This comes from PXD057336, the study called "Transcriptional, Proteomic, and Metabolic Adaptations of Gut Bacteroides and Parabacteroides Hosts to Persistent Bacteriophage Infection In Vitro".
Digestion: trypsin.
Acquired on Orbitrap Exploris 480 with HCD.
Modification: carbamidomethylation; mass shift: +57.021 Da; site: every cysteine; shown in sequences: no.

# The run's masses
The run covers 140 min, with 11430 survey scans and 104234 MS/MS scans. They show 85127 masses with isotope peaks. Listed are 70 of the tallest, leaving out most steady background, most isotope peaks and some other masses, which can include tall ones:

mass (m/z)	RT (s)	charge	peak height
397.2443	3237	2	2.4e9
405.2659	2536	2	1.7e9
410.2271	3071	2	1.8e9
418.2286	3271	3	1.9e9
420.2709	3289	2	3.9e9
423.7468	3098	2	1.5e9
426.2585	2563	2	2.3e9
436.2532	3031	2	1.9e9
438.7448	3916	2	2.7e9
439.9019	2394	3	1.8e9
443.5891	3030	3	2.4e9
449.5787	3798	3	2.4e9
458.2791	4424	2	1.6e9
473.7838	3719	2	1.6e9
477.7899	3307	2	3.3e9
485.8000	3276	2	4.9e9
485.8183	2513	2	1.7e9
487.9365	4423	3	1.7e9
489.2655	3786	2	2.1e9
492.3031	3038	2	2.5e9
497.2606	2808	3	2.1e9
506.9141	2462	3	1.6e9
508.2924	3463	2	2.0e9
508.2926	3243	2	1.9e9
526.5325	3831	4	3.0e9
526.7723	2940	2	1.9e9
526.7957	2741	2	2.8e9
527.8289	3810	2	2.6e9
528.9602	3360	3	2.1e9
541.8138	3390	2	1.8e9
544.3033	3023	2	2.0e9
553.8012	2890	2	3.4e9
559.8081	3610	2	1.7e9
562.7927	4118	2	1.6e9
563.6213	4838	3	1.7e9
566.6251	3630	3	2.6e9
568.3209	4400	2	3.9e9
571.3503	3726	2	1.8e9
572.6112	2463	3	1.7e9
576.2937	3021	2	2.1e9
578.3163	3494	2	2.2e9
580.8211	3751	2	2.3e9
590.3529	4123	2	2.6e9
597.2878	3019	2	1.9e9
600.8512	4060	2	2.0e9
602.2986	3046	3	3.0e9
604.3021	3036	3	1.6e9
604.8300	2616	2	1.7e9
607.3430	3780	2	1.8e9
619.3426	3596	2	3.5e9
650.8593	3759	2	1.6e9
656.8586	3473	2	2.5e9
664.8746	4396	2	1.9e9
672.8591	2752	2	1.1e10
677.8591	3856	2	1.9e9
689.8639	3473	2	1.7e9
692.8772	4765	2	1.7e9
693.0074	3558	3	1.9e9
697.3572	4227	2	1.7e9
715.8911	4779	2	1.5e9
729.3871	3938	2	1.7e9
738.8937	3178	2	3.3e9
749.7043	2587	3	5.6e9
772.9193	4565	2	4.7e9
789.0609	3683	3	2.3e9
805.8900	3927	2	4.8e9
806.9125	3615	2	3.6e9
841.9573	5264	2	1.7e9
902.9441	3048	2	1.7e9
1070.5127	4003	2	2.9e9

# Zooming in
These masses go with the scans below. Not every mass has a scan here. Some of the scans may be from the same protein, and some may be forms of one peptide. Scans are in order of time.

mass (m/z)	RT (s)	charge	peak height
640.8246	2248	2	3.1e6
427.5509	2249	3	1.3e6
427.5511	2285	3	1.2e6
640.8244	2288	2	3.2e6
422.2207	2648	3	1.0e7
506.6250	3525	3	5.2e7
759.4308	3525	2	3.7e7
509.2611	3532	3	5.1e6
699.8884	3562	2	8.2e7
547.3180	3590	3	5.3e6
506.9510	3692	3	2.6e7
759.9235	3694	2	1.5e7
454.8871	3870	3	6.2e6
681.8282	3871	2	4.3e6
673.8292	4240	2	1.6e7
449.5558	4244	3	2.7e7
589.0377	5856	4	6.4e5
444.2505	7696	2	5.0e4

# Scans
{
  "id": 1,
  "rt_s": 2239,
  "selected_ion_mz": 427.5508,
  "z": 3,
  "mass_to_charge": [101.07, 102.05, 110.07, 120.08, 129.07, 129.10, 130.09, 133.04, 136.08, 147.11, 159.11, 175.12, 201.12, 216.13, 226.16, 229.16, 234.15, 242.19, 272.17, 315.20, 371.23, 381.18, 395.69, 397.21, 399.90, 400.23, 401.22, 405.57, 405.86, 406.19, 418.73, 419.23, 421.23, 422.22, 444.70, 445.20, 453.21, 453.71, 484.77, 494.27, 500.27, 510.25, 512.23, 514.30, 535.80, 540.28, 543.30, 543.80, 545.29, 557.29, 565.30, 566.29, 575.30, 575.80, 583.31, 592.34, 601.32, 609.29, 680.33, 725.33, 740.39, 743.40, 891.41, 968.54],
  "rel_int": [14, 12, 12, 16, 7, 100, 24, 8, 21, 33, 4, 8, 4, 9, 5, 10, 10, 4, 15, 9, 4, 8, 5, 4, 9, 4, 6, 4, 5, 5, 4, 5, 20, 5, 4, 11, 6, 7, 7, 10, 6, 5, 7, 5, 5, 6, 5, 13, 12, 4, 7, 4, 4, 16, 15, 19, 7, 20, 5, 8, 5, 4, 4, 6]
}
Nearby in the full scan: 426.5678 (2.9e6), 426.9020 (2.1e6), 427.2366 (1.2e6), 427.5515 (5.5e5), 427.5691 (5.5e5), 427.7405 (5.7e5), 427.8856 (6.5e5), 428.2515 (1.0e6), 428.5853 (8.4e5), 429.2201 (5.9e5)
Likeliest peptide: KIEETADLM[Oxidation]SK
Confidence: very strong
Assigned peaks: 102.05 (imm(E)), 129.10 (y1-18), 130.09 (y1-17), 147.11 (y1), 216.13 (y2-18), 234.15 (y2), 242.19 (b2), 371.23 (b3), 381.18 (y3), 494.27 (y4), 500.27 (b4), 545.29 (y5-64), 583.31 (b5-18), 601.32 (b5), 609.29 (y5), 680.33 (y6)

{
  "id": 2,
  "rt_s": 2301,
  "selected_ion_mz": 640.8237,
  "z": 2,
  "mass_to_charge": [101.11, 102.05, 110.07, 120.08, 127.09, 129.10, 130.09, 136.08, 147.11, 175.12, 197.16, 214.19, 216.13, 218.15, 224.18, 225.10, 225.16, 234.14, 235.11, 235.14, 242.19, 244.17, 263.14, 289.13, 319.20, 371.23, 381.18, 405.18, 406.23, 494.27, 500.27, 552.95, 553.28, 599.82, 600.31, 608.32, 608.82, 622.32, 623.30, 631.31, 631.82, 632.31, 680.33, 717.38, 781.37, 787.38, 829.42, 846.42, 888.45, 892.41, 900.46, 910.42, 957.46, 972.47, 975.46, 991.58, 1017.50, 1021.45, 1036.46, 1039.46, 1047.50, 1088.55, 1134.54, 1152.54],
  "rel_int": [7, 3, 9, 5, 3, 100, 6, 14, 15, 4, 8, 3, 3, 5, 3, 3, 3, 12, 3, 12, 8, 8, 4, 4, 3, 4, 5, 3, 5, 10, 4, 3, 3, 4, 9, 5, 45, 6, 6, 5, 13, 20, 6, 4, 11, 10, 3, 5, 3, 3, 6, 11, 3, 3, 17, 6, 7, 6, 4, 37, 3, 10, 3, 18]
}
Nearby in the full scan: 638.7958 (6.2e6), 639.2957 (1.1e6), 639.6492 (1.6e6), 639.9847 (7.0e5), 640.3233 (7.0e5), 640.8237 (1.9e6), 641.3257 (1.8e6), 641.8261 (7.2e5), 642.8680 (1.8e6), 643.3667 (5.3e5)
The same neutral mass as scan 1, at another charge. Shared peaks include scan 1's b2, b3, b4, y1, y2, y3, y4 and y6.
Likeliest peptide: KIEETADLM[Oxidation]SK
Confidence: very strong
Assigned peaks: 101.11 (a1), 102.05 (imm(E)), 129.10 (y1-18), 130.09 (y1-17), 147.11 (y1), 214.19 (a2), 216.13 (y2-18), 224.18 (b2-18), 225.16 (b2-17), 234.14 (y2), 242.19 (b2), 371.23 (b3), 381.18 (y3), 494.27 (y4), 500.27 (b4), 608.82 (precursor-64(2+)), 631.82 (precursor-18(2+)), 632.31 (precursor-17(2+)), 680.33 (y6), 717.38 (y7-64), 781.37 (y7), 787.38 (b7), 846.42 (y8-64), 892.41 (y8-18), 900.46 (b8), 910.42 (y8), 975.46 (y9-64), 1021.45 (y9-18), 1039.46 (y9), 1047.50 (b9), 1088.55 (y10-64), 1134.54 (b10), 1152.54 (y10)

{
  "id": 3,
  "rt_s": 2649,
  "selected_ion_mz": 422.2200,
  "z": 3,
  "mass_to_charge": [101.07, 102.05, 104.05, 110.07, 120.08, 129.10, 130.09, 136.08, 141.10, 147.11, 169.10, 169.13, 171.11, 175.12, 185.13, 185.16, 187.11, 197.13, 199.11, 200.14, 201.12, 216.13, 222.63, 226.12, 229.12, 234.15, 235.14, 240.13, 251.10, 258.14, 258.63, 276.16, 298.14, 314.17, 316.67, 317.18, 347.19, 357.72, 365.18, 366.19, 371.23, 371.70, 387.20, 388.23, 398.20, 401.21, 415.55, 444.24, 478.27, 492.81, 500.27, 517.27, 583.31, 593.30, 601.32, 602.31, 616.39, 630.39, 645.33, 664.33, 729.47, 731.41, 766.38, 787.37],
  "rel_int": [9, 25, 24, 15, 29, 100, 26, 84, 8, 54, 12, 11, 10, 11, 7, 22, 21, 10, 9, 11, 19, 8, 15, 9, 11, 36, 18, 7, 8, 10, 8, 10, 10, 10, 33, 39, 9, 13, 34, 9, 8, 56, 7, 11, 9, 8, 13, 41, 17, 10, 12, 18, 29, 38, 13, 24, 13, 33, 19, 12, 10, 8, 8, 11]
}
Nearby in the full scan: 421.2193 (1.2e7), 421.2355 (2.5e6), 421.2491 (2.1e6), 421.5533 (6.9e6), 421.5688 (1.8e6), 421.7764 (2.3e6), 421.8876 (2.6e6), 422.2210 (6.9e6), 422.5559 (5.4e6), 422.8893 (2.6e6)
Compared with scan 1, this peptide measures about 15.99 Da lighter. Shared peaks include scan 1's b3, b4, b5, y1 and y2. Shifted by that mass: that scan's y3 to 365.18, y4 to 478.27, y5 to 593.30, y6 to 664.33.
Likeliest peptide: KIEETADLMSK
Confidence: very strong
Assigned peaks: 102.05 (imm(E)), 104.05 (imm(M)), 129.10 (y1-18), 130.09 (y1-17), 147.11 (y1), 216.13 (y2-18), 234.15 (y2), 365.18 (y3), 371.23 (b3), 478.27 (y4), 500.27 (b4), 583.31 (b5-18), 593.30 (y5), 601.32 (b5), 664.33 (y6)

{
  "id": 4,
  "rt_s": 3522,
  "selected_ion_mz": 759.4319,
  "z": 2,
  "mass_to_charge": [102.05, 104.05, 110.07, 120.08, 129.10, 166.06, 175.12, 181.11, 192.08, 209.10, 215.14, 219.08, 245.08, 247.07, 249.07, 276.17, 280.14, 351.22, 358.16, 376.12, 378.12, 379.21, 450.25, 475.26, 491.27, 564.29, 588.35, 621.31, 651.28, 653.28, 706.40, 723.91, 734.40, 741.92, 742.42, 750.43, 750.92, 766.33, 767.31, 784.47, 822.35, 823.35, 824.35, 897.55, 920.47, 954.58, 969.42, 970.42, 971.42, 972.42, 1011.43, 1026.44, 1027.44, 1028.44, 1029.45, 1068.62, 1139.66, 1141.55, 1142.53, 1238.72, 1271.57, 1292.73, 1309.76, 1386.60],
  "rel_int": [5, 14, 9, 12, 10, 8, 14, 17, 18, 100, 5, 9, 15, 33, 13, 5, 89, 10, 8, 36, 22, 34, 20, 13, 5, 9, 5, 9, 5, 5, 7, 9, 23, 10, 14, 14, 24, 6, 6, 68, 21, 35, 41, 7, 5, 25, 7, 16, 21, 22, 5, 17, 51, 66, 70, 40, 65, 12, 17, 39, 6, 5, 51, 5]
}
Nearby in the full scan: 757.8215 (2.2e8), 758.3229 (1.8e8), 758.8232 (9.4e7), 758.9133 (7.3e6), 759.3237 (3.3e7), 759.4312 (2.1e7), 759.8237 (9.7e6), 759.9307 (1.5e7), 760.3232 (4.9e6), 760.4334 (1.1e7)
Likeliest peptide: AHAVANGLPVISVNR
Confidence: very strong
Assigned peaks: 110.07 (imm(H)), 175.12 (y1), 181.11 (a2), 209.10 (b2), 280.14 (b3), 351.22 (a4), 379.21 (b4), 450.25 (b5), 475.26 (y4), 564.29 (b6), 588.35 (y5), 621.31 (b7), 706.40 (a8), 723.91 (y14(2+)), 734.40 (b8), 750.43 (precursor-18(2+)), 750.92 (precursor-17(2+)), 784.47 (y7), 897.55 (y8), 954.58 (y9), 1068.62 (y10), 1139.66 (y11), 1238.72 (y12), 1292.73 (y13-17), 1309.76 (y13)

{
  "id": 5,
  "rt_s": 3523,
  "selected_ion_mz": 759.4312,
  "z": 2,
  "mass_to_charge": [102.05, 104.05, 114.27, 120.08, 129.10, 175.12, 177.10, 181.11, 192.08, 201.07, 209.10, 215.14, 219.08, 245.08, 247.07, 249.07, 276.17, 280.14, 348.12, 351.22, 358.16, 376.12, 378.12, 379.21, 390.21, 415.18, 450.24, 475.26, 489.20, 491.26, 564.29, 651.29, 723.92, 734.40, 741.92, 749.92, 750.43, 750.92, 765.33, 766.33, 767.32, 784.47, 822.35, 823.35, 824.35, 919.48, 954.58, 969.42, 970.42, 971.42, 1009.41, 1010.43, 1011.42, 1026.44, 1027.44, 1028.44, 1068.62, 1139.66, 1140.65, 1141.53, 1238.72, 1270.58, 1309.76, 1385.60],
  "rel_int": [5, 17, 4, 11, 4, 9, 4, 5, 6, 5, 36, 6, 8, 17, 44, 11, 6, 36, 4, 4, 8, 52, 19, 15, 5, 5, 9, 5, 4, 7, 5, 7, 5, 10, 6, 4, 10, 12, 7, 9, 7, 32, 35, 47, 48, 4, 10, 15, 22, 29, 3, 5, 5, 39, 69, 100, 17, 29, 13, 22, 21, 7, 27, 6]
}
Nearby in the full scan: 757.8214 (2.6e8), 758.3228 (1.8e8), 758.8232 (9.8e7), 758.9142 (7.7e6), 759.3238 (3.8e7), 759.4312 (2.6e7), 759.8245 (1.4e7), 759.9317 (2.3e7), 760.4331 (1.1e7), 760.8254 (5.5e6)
Same precursor as scan 4 and at about the same time. The peaks in common include that scan's y4, y7, y9, y10, y11, y12, y13 and y14(2+).
Likeliest peptide: AHAVANGLPVISVNR
Confidence: very strong
Assigned peaks: 175.12 (y1), 181.11 (a2), 209.10 (b2), 280.14 (b3), 351.22 (a4), 379.21 (b4), 450.24 (b5), 475.26 (y4), 564.29 (b6), 723.92 (y14(2+)), 734.40 (b8), 750.43 (precursor-18(2+)), 750.92 (precursor-17(2+)), 784.47 (y7), 954.58 (y9), 1068.62 (y10), 1139.66 (y11), 1238.72 (y12), 1309.76 (y13)

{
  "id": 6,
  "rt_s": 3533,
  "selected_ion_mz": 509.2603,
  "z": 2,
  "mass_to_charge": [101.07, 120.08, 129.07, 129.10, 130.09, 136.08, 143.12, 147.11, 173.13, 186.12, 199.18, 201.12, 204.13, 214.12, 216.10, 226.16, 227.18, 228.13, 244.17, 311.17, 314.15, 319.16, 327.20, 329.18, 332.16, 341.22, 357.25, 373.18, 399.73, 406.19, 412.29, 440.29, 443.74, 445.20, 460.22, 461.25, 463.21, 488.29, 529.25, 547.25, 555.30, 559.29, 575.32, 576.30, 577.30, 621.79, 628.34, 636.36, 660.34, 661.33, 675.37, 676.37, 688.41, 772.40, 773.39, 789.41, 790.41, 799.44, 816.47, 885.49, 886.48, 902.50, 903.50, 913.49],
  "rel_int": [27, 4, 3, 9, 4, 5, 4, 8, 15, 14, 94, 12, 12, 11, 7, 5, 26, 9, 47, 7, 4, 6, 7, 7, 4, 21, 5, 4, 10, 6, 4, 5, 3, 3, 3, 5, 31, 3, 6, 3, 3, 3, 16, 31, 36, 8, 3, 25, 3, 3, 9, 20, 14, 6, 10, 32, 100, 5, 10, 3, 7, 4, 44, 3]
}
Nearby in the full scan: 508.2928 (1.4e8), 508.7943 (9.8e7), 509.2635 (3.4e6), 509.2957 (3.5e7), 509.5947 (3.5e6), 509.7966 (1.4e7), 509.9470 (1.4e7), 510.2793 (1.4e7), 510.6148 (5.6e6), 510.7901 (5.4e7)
Likeliest peptide: MISRYYGK
Confidence: moderate
Assigned peaks: 129.10 (y1-18), 130.09 (y1-17), 136.08 (imm(Y)), 147.11 (y1), 186.12 (y2-18), 204.13 (y2), 314.15 (b3-18), 332.16 (b3), 443.74 (y7(2+)), 773.39 (y6), 886.48 (y7)
Likely also present: IINVLGSDGK, charge 2, m/z 508.29; its peaks: 227.18 (b2), 319.16 (y3), 341.22 (b3), 406.19 (y4), 440.29 (b4), 463.21 (y5), 576.30 (y6), 675.37 (y7), 789.41 (y8), 902.50 (y9)

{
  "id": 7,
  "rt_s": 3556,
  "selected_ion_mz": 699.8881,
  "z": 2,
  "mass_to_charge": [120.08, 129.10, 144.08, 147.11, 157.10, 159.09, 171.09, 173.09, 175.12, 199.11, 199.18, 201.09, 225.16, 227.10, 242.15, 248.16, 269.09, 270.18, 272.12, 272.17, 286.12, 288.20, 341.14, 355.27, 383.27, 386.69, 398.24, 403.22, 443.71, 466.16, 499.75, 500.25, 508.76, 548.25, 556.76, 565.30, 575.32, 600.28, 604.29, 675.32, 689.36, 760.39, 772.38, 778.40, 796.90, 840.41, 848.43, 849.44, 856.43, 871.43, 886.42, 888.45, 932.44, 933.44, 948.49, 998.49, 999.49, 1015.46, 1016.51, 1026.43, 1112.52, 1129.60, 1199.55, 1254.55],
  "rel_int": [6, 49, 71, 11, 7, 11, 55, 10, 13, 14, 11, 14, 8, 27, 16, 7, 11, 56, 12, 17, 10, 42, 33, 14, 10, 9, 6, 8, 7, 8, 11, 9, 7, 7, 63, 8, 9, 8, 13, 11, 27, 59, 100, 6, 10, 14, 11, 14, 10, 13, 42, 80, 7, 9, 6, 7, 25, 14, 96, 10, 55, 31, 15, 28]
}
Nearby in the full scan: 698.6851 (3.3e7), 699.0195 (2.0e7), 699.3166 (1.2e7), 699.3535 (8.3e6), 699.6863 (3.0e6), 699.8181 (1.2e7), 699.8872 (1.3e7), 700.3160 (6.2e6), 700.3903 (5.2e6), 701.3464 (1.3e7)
Likeliest peptide: VGIIQQANTADLR
Confidence: very strong
Assigned peaks: 129.10 (a2), 157.10 (b2), 175.12 (y1), 270.18 (b3), 288.20 (y2), 355.27 (a4), 383.27 (b4), 499.75 (y9-18(2+)), 500.25 (y9-17(2+)), 508.76 (y9(2+)), 565.30 (y10(2+)), 575.32 (y5), 689.36 (y6), 760.39 (y7), 871.43 (y8-17), 888.45 (y8), 999.49 (y9-17), 1016.51 (y9), 1129.60 (y10)

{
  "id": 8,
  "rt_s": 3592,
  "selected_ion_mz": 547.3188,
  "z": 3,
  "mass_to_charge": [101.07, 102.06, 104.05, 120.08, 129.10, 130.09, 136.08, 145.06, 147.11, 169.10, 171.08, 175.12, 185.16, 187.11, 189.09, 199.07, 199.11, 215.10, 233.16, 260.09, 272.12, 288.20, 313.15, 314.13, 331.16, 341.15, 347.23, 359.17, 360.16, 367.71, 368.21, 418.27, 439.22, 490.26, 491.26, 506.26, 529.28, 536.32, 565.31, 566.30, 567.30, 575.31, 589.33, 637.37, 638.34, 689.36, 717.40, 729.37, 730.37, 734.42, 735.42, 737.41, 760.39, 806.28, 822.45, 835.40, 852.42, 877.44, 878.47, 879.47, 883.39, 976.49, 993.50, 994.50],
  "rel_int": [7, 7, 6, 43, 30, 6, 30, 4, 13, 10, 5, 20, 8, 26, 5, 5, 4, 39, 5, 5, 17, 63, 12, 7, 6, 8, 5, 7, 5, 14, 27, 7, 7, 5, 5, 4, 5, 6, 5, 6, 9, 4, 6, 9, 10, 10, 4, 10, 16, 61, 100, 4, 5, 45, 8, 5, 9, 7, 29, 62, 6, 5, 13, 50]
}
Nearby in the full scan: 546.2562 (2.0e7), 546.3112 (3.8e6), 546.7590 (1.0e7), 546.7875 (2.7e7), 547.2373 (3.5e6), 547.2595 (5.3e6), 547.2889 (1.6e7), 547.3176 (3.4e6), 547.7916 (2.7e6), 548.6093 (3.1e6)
Compared with scan 7, the neutral mass is about 241.17 Da heavier. The peaks in common include scan 7's y1, y2, y5, y6, y7 and y10(2+).
Likeliest peptide: IKVGIIQQANTADLR
Confidence: moderate
Assigned peaks: 101.07 (imm(Q)), 175.12 (y1), 288.20 (y2), 565.31 (y10(2+)), 575.31 (y5), 689.36 (y6), 760.39 (y7)
Likely also present: VDGSPTTFLR, charge 2, m/z 546.79; its peaks: 215.10 (b2), 272.12 (b3), 536.32 (y4), 637.37 (y5), 734.42 (y6), 878.47 (y8), 993.50 (y9)

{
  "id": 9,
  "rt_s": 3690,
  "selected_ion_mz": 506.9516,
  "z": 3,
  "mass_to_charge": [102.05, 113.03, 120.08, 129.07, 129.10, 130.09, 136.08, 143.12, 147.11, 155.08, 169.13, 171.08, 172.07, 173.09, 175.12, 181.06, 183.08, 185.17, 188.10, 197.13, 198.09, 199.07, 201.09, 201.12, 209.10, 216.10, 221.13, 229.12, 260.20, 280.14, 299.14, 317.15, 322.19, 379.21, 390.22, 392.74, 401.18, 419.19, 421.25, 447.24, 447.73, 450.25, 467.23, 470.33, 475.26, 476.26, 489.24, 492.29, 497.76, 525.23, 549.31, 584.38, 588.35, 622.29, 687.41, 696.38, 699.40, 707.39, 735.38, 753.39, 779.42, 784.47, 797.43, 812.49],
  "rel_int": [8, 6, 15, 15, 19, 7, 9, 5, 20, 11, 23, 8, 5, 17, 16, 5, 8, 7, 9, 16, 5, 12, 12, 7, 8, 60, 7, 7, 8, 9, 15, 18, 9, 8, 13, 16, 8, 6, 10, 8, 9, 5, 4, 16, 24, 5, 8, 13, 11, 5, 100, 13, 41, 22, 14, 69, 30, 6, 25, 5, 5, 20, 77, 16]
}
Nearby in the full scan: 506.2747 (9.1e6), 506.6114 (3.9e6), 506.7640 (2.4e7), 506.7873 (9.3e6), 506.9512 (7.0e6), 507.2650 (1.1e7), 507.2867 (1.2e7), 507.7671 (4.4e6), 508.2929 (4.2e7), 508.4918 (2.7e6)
Relative to scan 4, this peptide measures about 0.98 Da heavier. The peaks in common include scan 4's b2, b3, b4, b5, y1, y4, y5 and y7. Moved by the same mass: scan 4's b7 to 622.29, b8 to 735.38.
Likeliest peptide: AHAVAN[Deamidated]GLPVISVNR
Confidence: strong
Assigned peaks: 175.12 (y1), 209.10 (b2), 280.14 (b3), 379.21 (b4), 392.74 (y7(2+)), 450.25 (b5), 475.26 (y4), 588.35 (y5), 622.29 (b7), 687.41 (y6), 707.39 (a8), 735.38 (b8), 784.47 (y7)

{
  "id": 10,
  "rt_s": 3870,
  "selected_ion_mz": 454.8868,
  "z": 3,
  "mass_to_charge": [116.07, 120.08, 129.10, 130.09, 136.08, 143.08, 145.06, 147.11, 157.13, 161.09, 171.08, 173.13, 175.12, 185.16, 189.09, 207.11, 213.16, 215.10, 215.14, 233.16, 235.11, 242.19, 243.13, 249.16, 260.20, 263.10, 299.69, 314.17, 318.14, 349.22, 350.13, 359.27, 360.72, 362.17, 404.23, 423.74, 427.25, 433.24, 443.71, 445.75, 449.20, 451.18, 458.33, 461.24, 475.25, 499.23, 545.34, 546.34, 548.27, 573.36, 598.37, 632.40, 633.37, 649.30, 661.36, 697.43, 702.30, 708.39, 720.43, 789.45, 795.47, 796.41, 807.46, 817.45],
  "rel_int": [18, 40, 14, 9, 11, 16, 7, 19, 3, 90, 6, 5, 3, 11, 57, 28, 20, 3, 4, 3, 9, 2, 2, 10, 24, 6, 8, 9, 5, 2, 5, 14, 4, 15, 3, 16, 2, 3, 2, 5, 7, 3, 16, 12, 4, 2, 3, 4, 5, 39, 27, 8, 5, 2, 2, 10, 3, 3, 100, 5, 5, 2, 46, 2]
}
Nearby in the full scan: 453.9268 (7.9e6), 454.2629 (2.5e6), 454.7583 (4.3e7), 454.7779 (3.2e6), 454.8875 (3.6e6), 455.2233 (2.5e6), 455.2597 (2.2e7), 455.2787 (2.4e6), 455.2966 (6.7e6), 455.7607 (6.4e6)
Likeliest peptide: SFLEALEM[Oxidation]NHR
Confidence: strong
Assigned peaks: 120.08 (imm(F)), 175.12 (y1), 207.11 (a2), 235.11 (b2), 443.71 (y7(2+)), 449.20 (precursor-17(3+)), 499.23 (y8-18(2+)), 548.27 (b5), 661.36 (b6), 702.30 (y5)
Likely also present: TSFDVVLK, charge 2, m/z 454.76; its peaks: 147.11 (y1), 189.09 (b2), 260.20 (y2), 359.27 (y3), 451.18 (b4), 458.33 (y4), 573.36 (y5), 720.43 (y6), 807.46 (y7)

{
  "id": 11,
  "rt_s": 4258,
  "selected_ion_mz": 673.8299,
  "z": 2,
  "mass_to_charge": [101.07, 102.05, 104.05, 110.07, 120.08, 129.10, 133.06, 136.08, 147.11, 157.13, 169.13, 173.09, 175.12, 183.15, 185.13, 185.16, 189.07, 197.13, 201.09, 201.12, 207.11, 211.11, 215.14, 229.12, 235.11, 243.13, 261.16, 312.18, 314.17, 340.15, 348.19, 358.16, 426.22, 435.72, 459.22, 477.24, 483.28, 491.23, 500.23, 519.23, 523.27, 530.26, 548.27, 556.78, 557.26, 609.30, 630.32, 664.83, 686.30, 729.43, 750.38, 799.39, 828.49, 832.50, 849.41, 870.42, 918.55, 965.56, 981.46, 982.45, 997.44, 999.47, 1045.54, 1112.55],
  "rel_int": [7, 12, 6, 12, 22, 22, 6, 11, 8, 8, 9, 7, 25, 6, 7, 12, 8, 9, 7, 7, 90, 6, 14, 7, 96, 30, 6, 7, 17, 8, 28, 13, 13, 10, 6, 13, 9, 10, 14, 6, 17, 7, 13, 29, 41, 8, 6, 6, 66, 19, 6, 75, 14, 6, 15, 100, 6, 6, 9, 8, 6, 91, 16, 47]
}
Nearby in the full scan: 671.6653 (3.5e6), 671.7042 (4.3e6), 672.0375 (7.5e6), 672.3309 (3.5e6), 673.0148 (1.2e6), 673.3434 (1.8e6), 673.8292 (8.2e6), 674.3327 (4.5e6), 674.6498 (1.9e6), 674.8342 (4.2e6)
Compared with scan 10, this peptide measures about 15.99 Da lighter. Recurring here: scan 10's b2, b5 and y1. Shifted by that mass, divided by the ion's charge: that scan's y5 to 686.30, y7(2+) to 435.72.
Likeliest peptide: SFLEALEMNHR
Confidence: very strong
Assigned peaks: 102.05 (imm(E)), 104.05 (imm(M)), 110.07 (imm(H)), 120.08 (imm(F)), 157.13 (internal AL-28), 173.09 (internal EA-28), 175.12 (y1), 185.13 (internal AL), 201.09 (internal EA), 207.11 (a2), 215.14 (internal LE-28), 235.11 (b2), 243.13 (internal LE), 261.16 (internal FL), 314.17 (internal LEA), 348.19 (b3), 426.22 (y3), 435.72 (y7(2+)), 459.22 (b4-18), 477.24 (b4), 491.23 (y8-18(2+)), 500.23 (y8(2+)), 530.26 (b5-18), 548.27 (b5), 556.78 (y9(2+)), 557.26 (y4), 630.32 (y10(2+)), 686.30 (y5), 799.39 (y6), 870.42 (y7), 981.46 (y8-18), 982.45 (y8-17), 999.47 (y8), 1112.55 (y9)

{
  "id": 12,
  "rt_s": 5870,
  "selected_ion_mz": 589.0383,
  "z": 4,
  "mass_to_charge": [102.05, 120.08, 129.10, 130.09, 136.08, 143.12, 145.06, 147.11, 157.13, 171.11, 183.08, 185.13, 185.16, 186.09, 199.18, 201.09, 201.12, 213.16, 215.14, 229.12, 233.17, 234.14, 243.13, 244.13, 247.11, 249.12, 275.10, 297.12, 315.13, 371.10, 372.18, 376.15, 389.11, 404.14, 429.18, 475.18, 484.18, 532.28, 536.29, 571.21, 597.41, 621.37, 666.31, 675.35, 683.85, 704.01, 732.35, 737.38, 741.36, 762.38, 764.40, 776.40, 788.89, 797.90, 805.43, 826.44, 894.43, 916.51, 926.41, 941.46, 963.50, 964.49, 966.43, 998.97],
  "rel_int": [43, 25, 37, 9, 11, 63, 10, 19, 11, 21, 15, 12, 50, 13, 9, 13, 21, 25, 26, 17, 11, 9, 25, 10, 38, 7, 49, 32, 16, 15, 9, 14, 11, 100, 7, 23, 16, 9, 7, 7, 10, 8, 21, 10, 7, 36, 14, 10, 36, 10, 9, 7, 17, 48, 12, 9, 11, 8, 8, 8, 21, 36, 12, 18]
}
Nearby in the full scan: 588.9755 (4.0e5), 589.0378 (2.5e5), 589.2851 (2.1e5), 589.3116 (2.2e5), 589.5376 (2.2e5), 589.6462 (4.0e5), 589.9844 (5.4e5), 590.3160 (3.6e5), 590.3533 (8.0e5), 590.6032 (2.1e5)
Likeliest peptide: SGVIDDDVCKKIEETADLMSK
Confidence: strong
Assigned peaks: 102.05 (imm(E)), 129.10 (y1-18), 130.09 (y1-17), 145.06 (b2), 147.11 (y1), 234.14 (y2), 244.13 (b3), 666.31 (y17(3+)), 704.01 (y18(3+)), 826.44 (y14(2+)), 894.43 (y8), 941.46 (y16(2+)), 998.97 (y17(2+))

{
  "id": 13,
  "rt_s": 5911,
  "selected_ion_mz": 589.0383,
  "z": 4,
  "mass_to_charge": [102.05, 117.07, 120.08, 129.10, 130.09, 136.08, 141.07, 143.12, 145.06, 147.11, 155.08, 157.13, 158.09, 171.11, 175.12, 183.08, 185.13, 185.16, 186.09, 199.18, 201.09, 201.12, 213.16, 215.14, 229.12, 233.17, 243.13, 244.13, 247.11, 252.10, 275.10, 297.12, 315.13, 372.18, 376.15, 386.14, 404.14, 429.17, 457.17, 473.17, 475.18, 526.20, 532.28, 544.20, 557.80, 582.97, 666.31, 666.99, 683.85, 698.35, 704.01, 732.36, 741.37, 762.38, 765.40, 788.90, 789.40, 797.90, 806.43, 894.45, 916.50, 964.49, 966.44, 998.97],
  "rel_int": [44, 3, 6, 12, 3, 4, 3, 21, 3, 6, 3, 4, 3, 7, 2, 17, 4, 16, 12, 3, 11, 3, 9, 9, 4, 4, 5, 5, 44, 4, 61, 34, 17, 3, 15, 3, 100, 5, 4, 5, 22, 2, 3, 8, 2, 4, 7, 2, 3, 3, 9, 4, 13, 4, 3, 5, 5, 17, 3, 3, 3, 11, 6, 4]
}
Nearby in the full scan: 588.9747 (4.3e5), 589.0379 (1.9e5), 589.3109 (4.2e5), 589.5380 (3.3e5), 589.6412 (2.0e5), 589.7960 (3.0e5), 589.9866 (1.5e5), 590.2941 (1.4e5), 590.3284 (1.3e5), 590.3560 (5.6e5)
The same precursor as scan 12. Recurring here: that scan's b2, b3, y1, y17(2+), y17(3+) and y18(3+).
Likeliest peptide: SGVIDDDVCKKIEETADLMSK
Confidence: weak
Assigned peaks: 102.05 (imm(E)), 117.07 (a2), 129.10 (y1-18), 130.09 (y1-17), 145.06 (b2), 147.11 (y1), 244.13 (b3), 666.31 (y17(3+)), 704.01 (y18(3+)), 998.97 (y17(2+))

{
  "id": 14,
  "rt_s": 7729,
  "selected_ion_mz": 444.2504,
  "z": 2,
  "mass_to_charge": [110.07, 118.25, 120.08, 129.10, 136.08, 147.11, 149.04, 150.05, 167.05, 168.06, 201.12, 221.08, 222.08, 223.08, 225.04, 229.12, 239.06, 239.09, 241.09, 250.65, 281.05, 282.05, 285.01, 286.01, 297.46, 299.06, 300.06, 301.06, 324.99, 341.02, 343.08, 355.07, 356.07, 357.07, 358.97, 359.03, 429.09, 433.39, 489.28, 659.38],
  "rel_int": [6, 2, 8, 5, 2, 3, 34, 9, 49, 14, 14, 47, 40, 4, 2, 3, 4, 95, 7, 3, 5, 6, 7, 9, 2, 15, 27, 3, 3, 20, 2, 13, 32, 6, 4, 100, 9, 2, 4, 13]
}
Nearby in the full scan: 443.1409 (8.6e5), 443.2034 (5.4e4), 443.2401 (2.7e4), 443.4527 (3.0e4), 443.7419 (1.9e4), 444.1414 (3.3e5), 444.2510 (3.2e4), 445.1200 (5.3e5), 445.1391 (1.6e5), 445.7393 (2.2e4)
Likeliest peptide: unassigned

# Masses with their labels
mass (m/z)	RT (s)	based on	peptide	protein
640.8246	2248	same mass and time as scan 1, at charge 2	KIEETADLM[Oxidation]SK	atpA
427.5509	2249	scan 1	KIEETADLM[Oxidation]SK	atpA
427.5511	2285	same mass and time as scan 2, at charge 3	KIEETADLM[Oxidation]SK	atpA
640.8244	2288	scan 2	KIEETADLM[Oxidation]SK	atpA
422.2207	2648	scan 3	KIEETADLMSK	atpA
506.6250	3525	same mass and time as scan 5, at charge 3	AHAVANGLPVISVNR	Acyltransferase (A0AB37MGE4)
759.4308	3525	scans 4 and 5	AHAVANGLPVISVNR	Acyltransferase (A0AB37MGE4)
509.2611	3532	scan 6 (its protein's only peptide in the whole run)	MISRYYGK (uncertain)	Peptidase domain-containing ABC transporter (A0A414L747), if the peptide is right (rests on one peptide)
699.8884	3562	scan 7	VGIIQQANTADLR	Acyltransferase (A0AB37MGE4)
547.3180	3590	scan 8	IKVGIIQQANTADLR (uncertain)	Acyltransferase (A0AB37MGE4), if the peptide is right
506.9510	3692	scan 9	AHAVAN[Deamidated]GLPVISVNR	Acyltransferase (A0AB37MGE4)
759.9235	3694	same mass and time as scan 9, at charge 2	AHAVAN[Deamidated]GLPVISVNR	Acyltransferase (A0AB37MGE4)
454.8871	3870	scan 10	SFLEALEM[Oxidation]NHR	atpA
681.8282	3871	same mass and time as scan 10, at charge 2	SFLEALEM[Oxidation]NHR	atpA
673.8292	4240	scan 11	SFLEALEMNHR	atpA
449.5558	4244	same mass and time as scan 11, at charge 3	SFLEALEMNHR	atpA
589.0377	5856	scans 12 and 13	SGVIDDDVCKKIEETADLMSK	atpA
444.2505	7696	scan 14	unknown	-

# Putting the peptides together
- Scans 1, 2, 3, 10, 11 and 12: 3 peptides of ATP synthase subunit alpha (atpA, A0A6N2U709, Bacteroides intestinalis). These scans cover residues 485-495 and 504-524 of its 528 residues. Scan 13 may belong here too.
- Scans 4, 5, 7 and 9: 2 peptides of Acyltransferase (DWZ32_00645, A0AB37MGE4, Bacteroides intestinalis). These scans cover residues 6-18 and 203-217 of its 294 residues. Scan 8 may belong here too.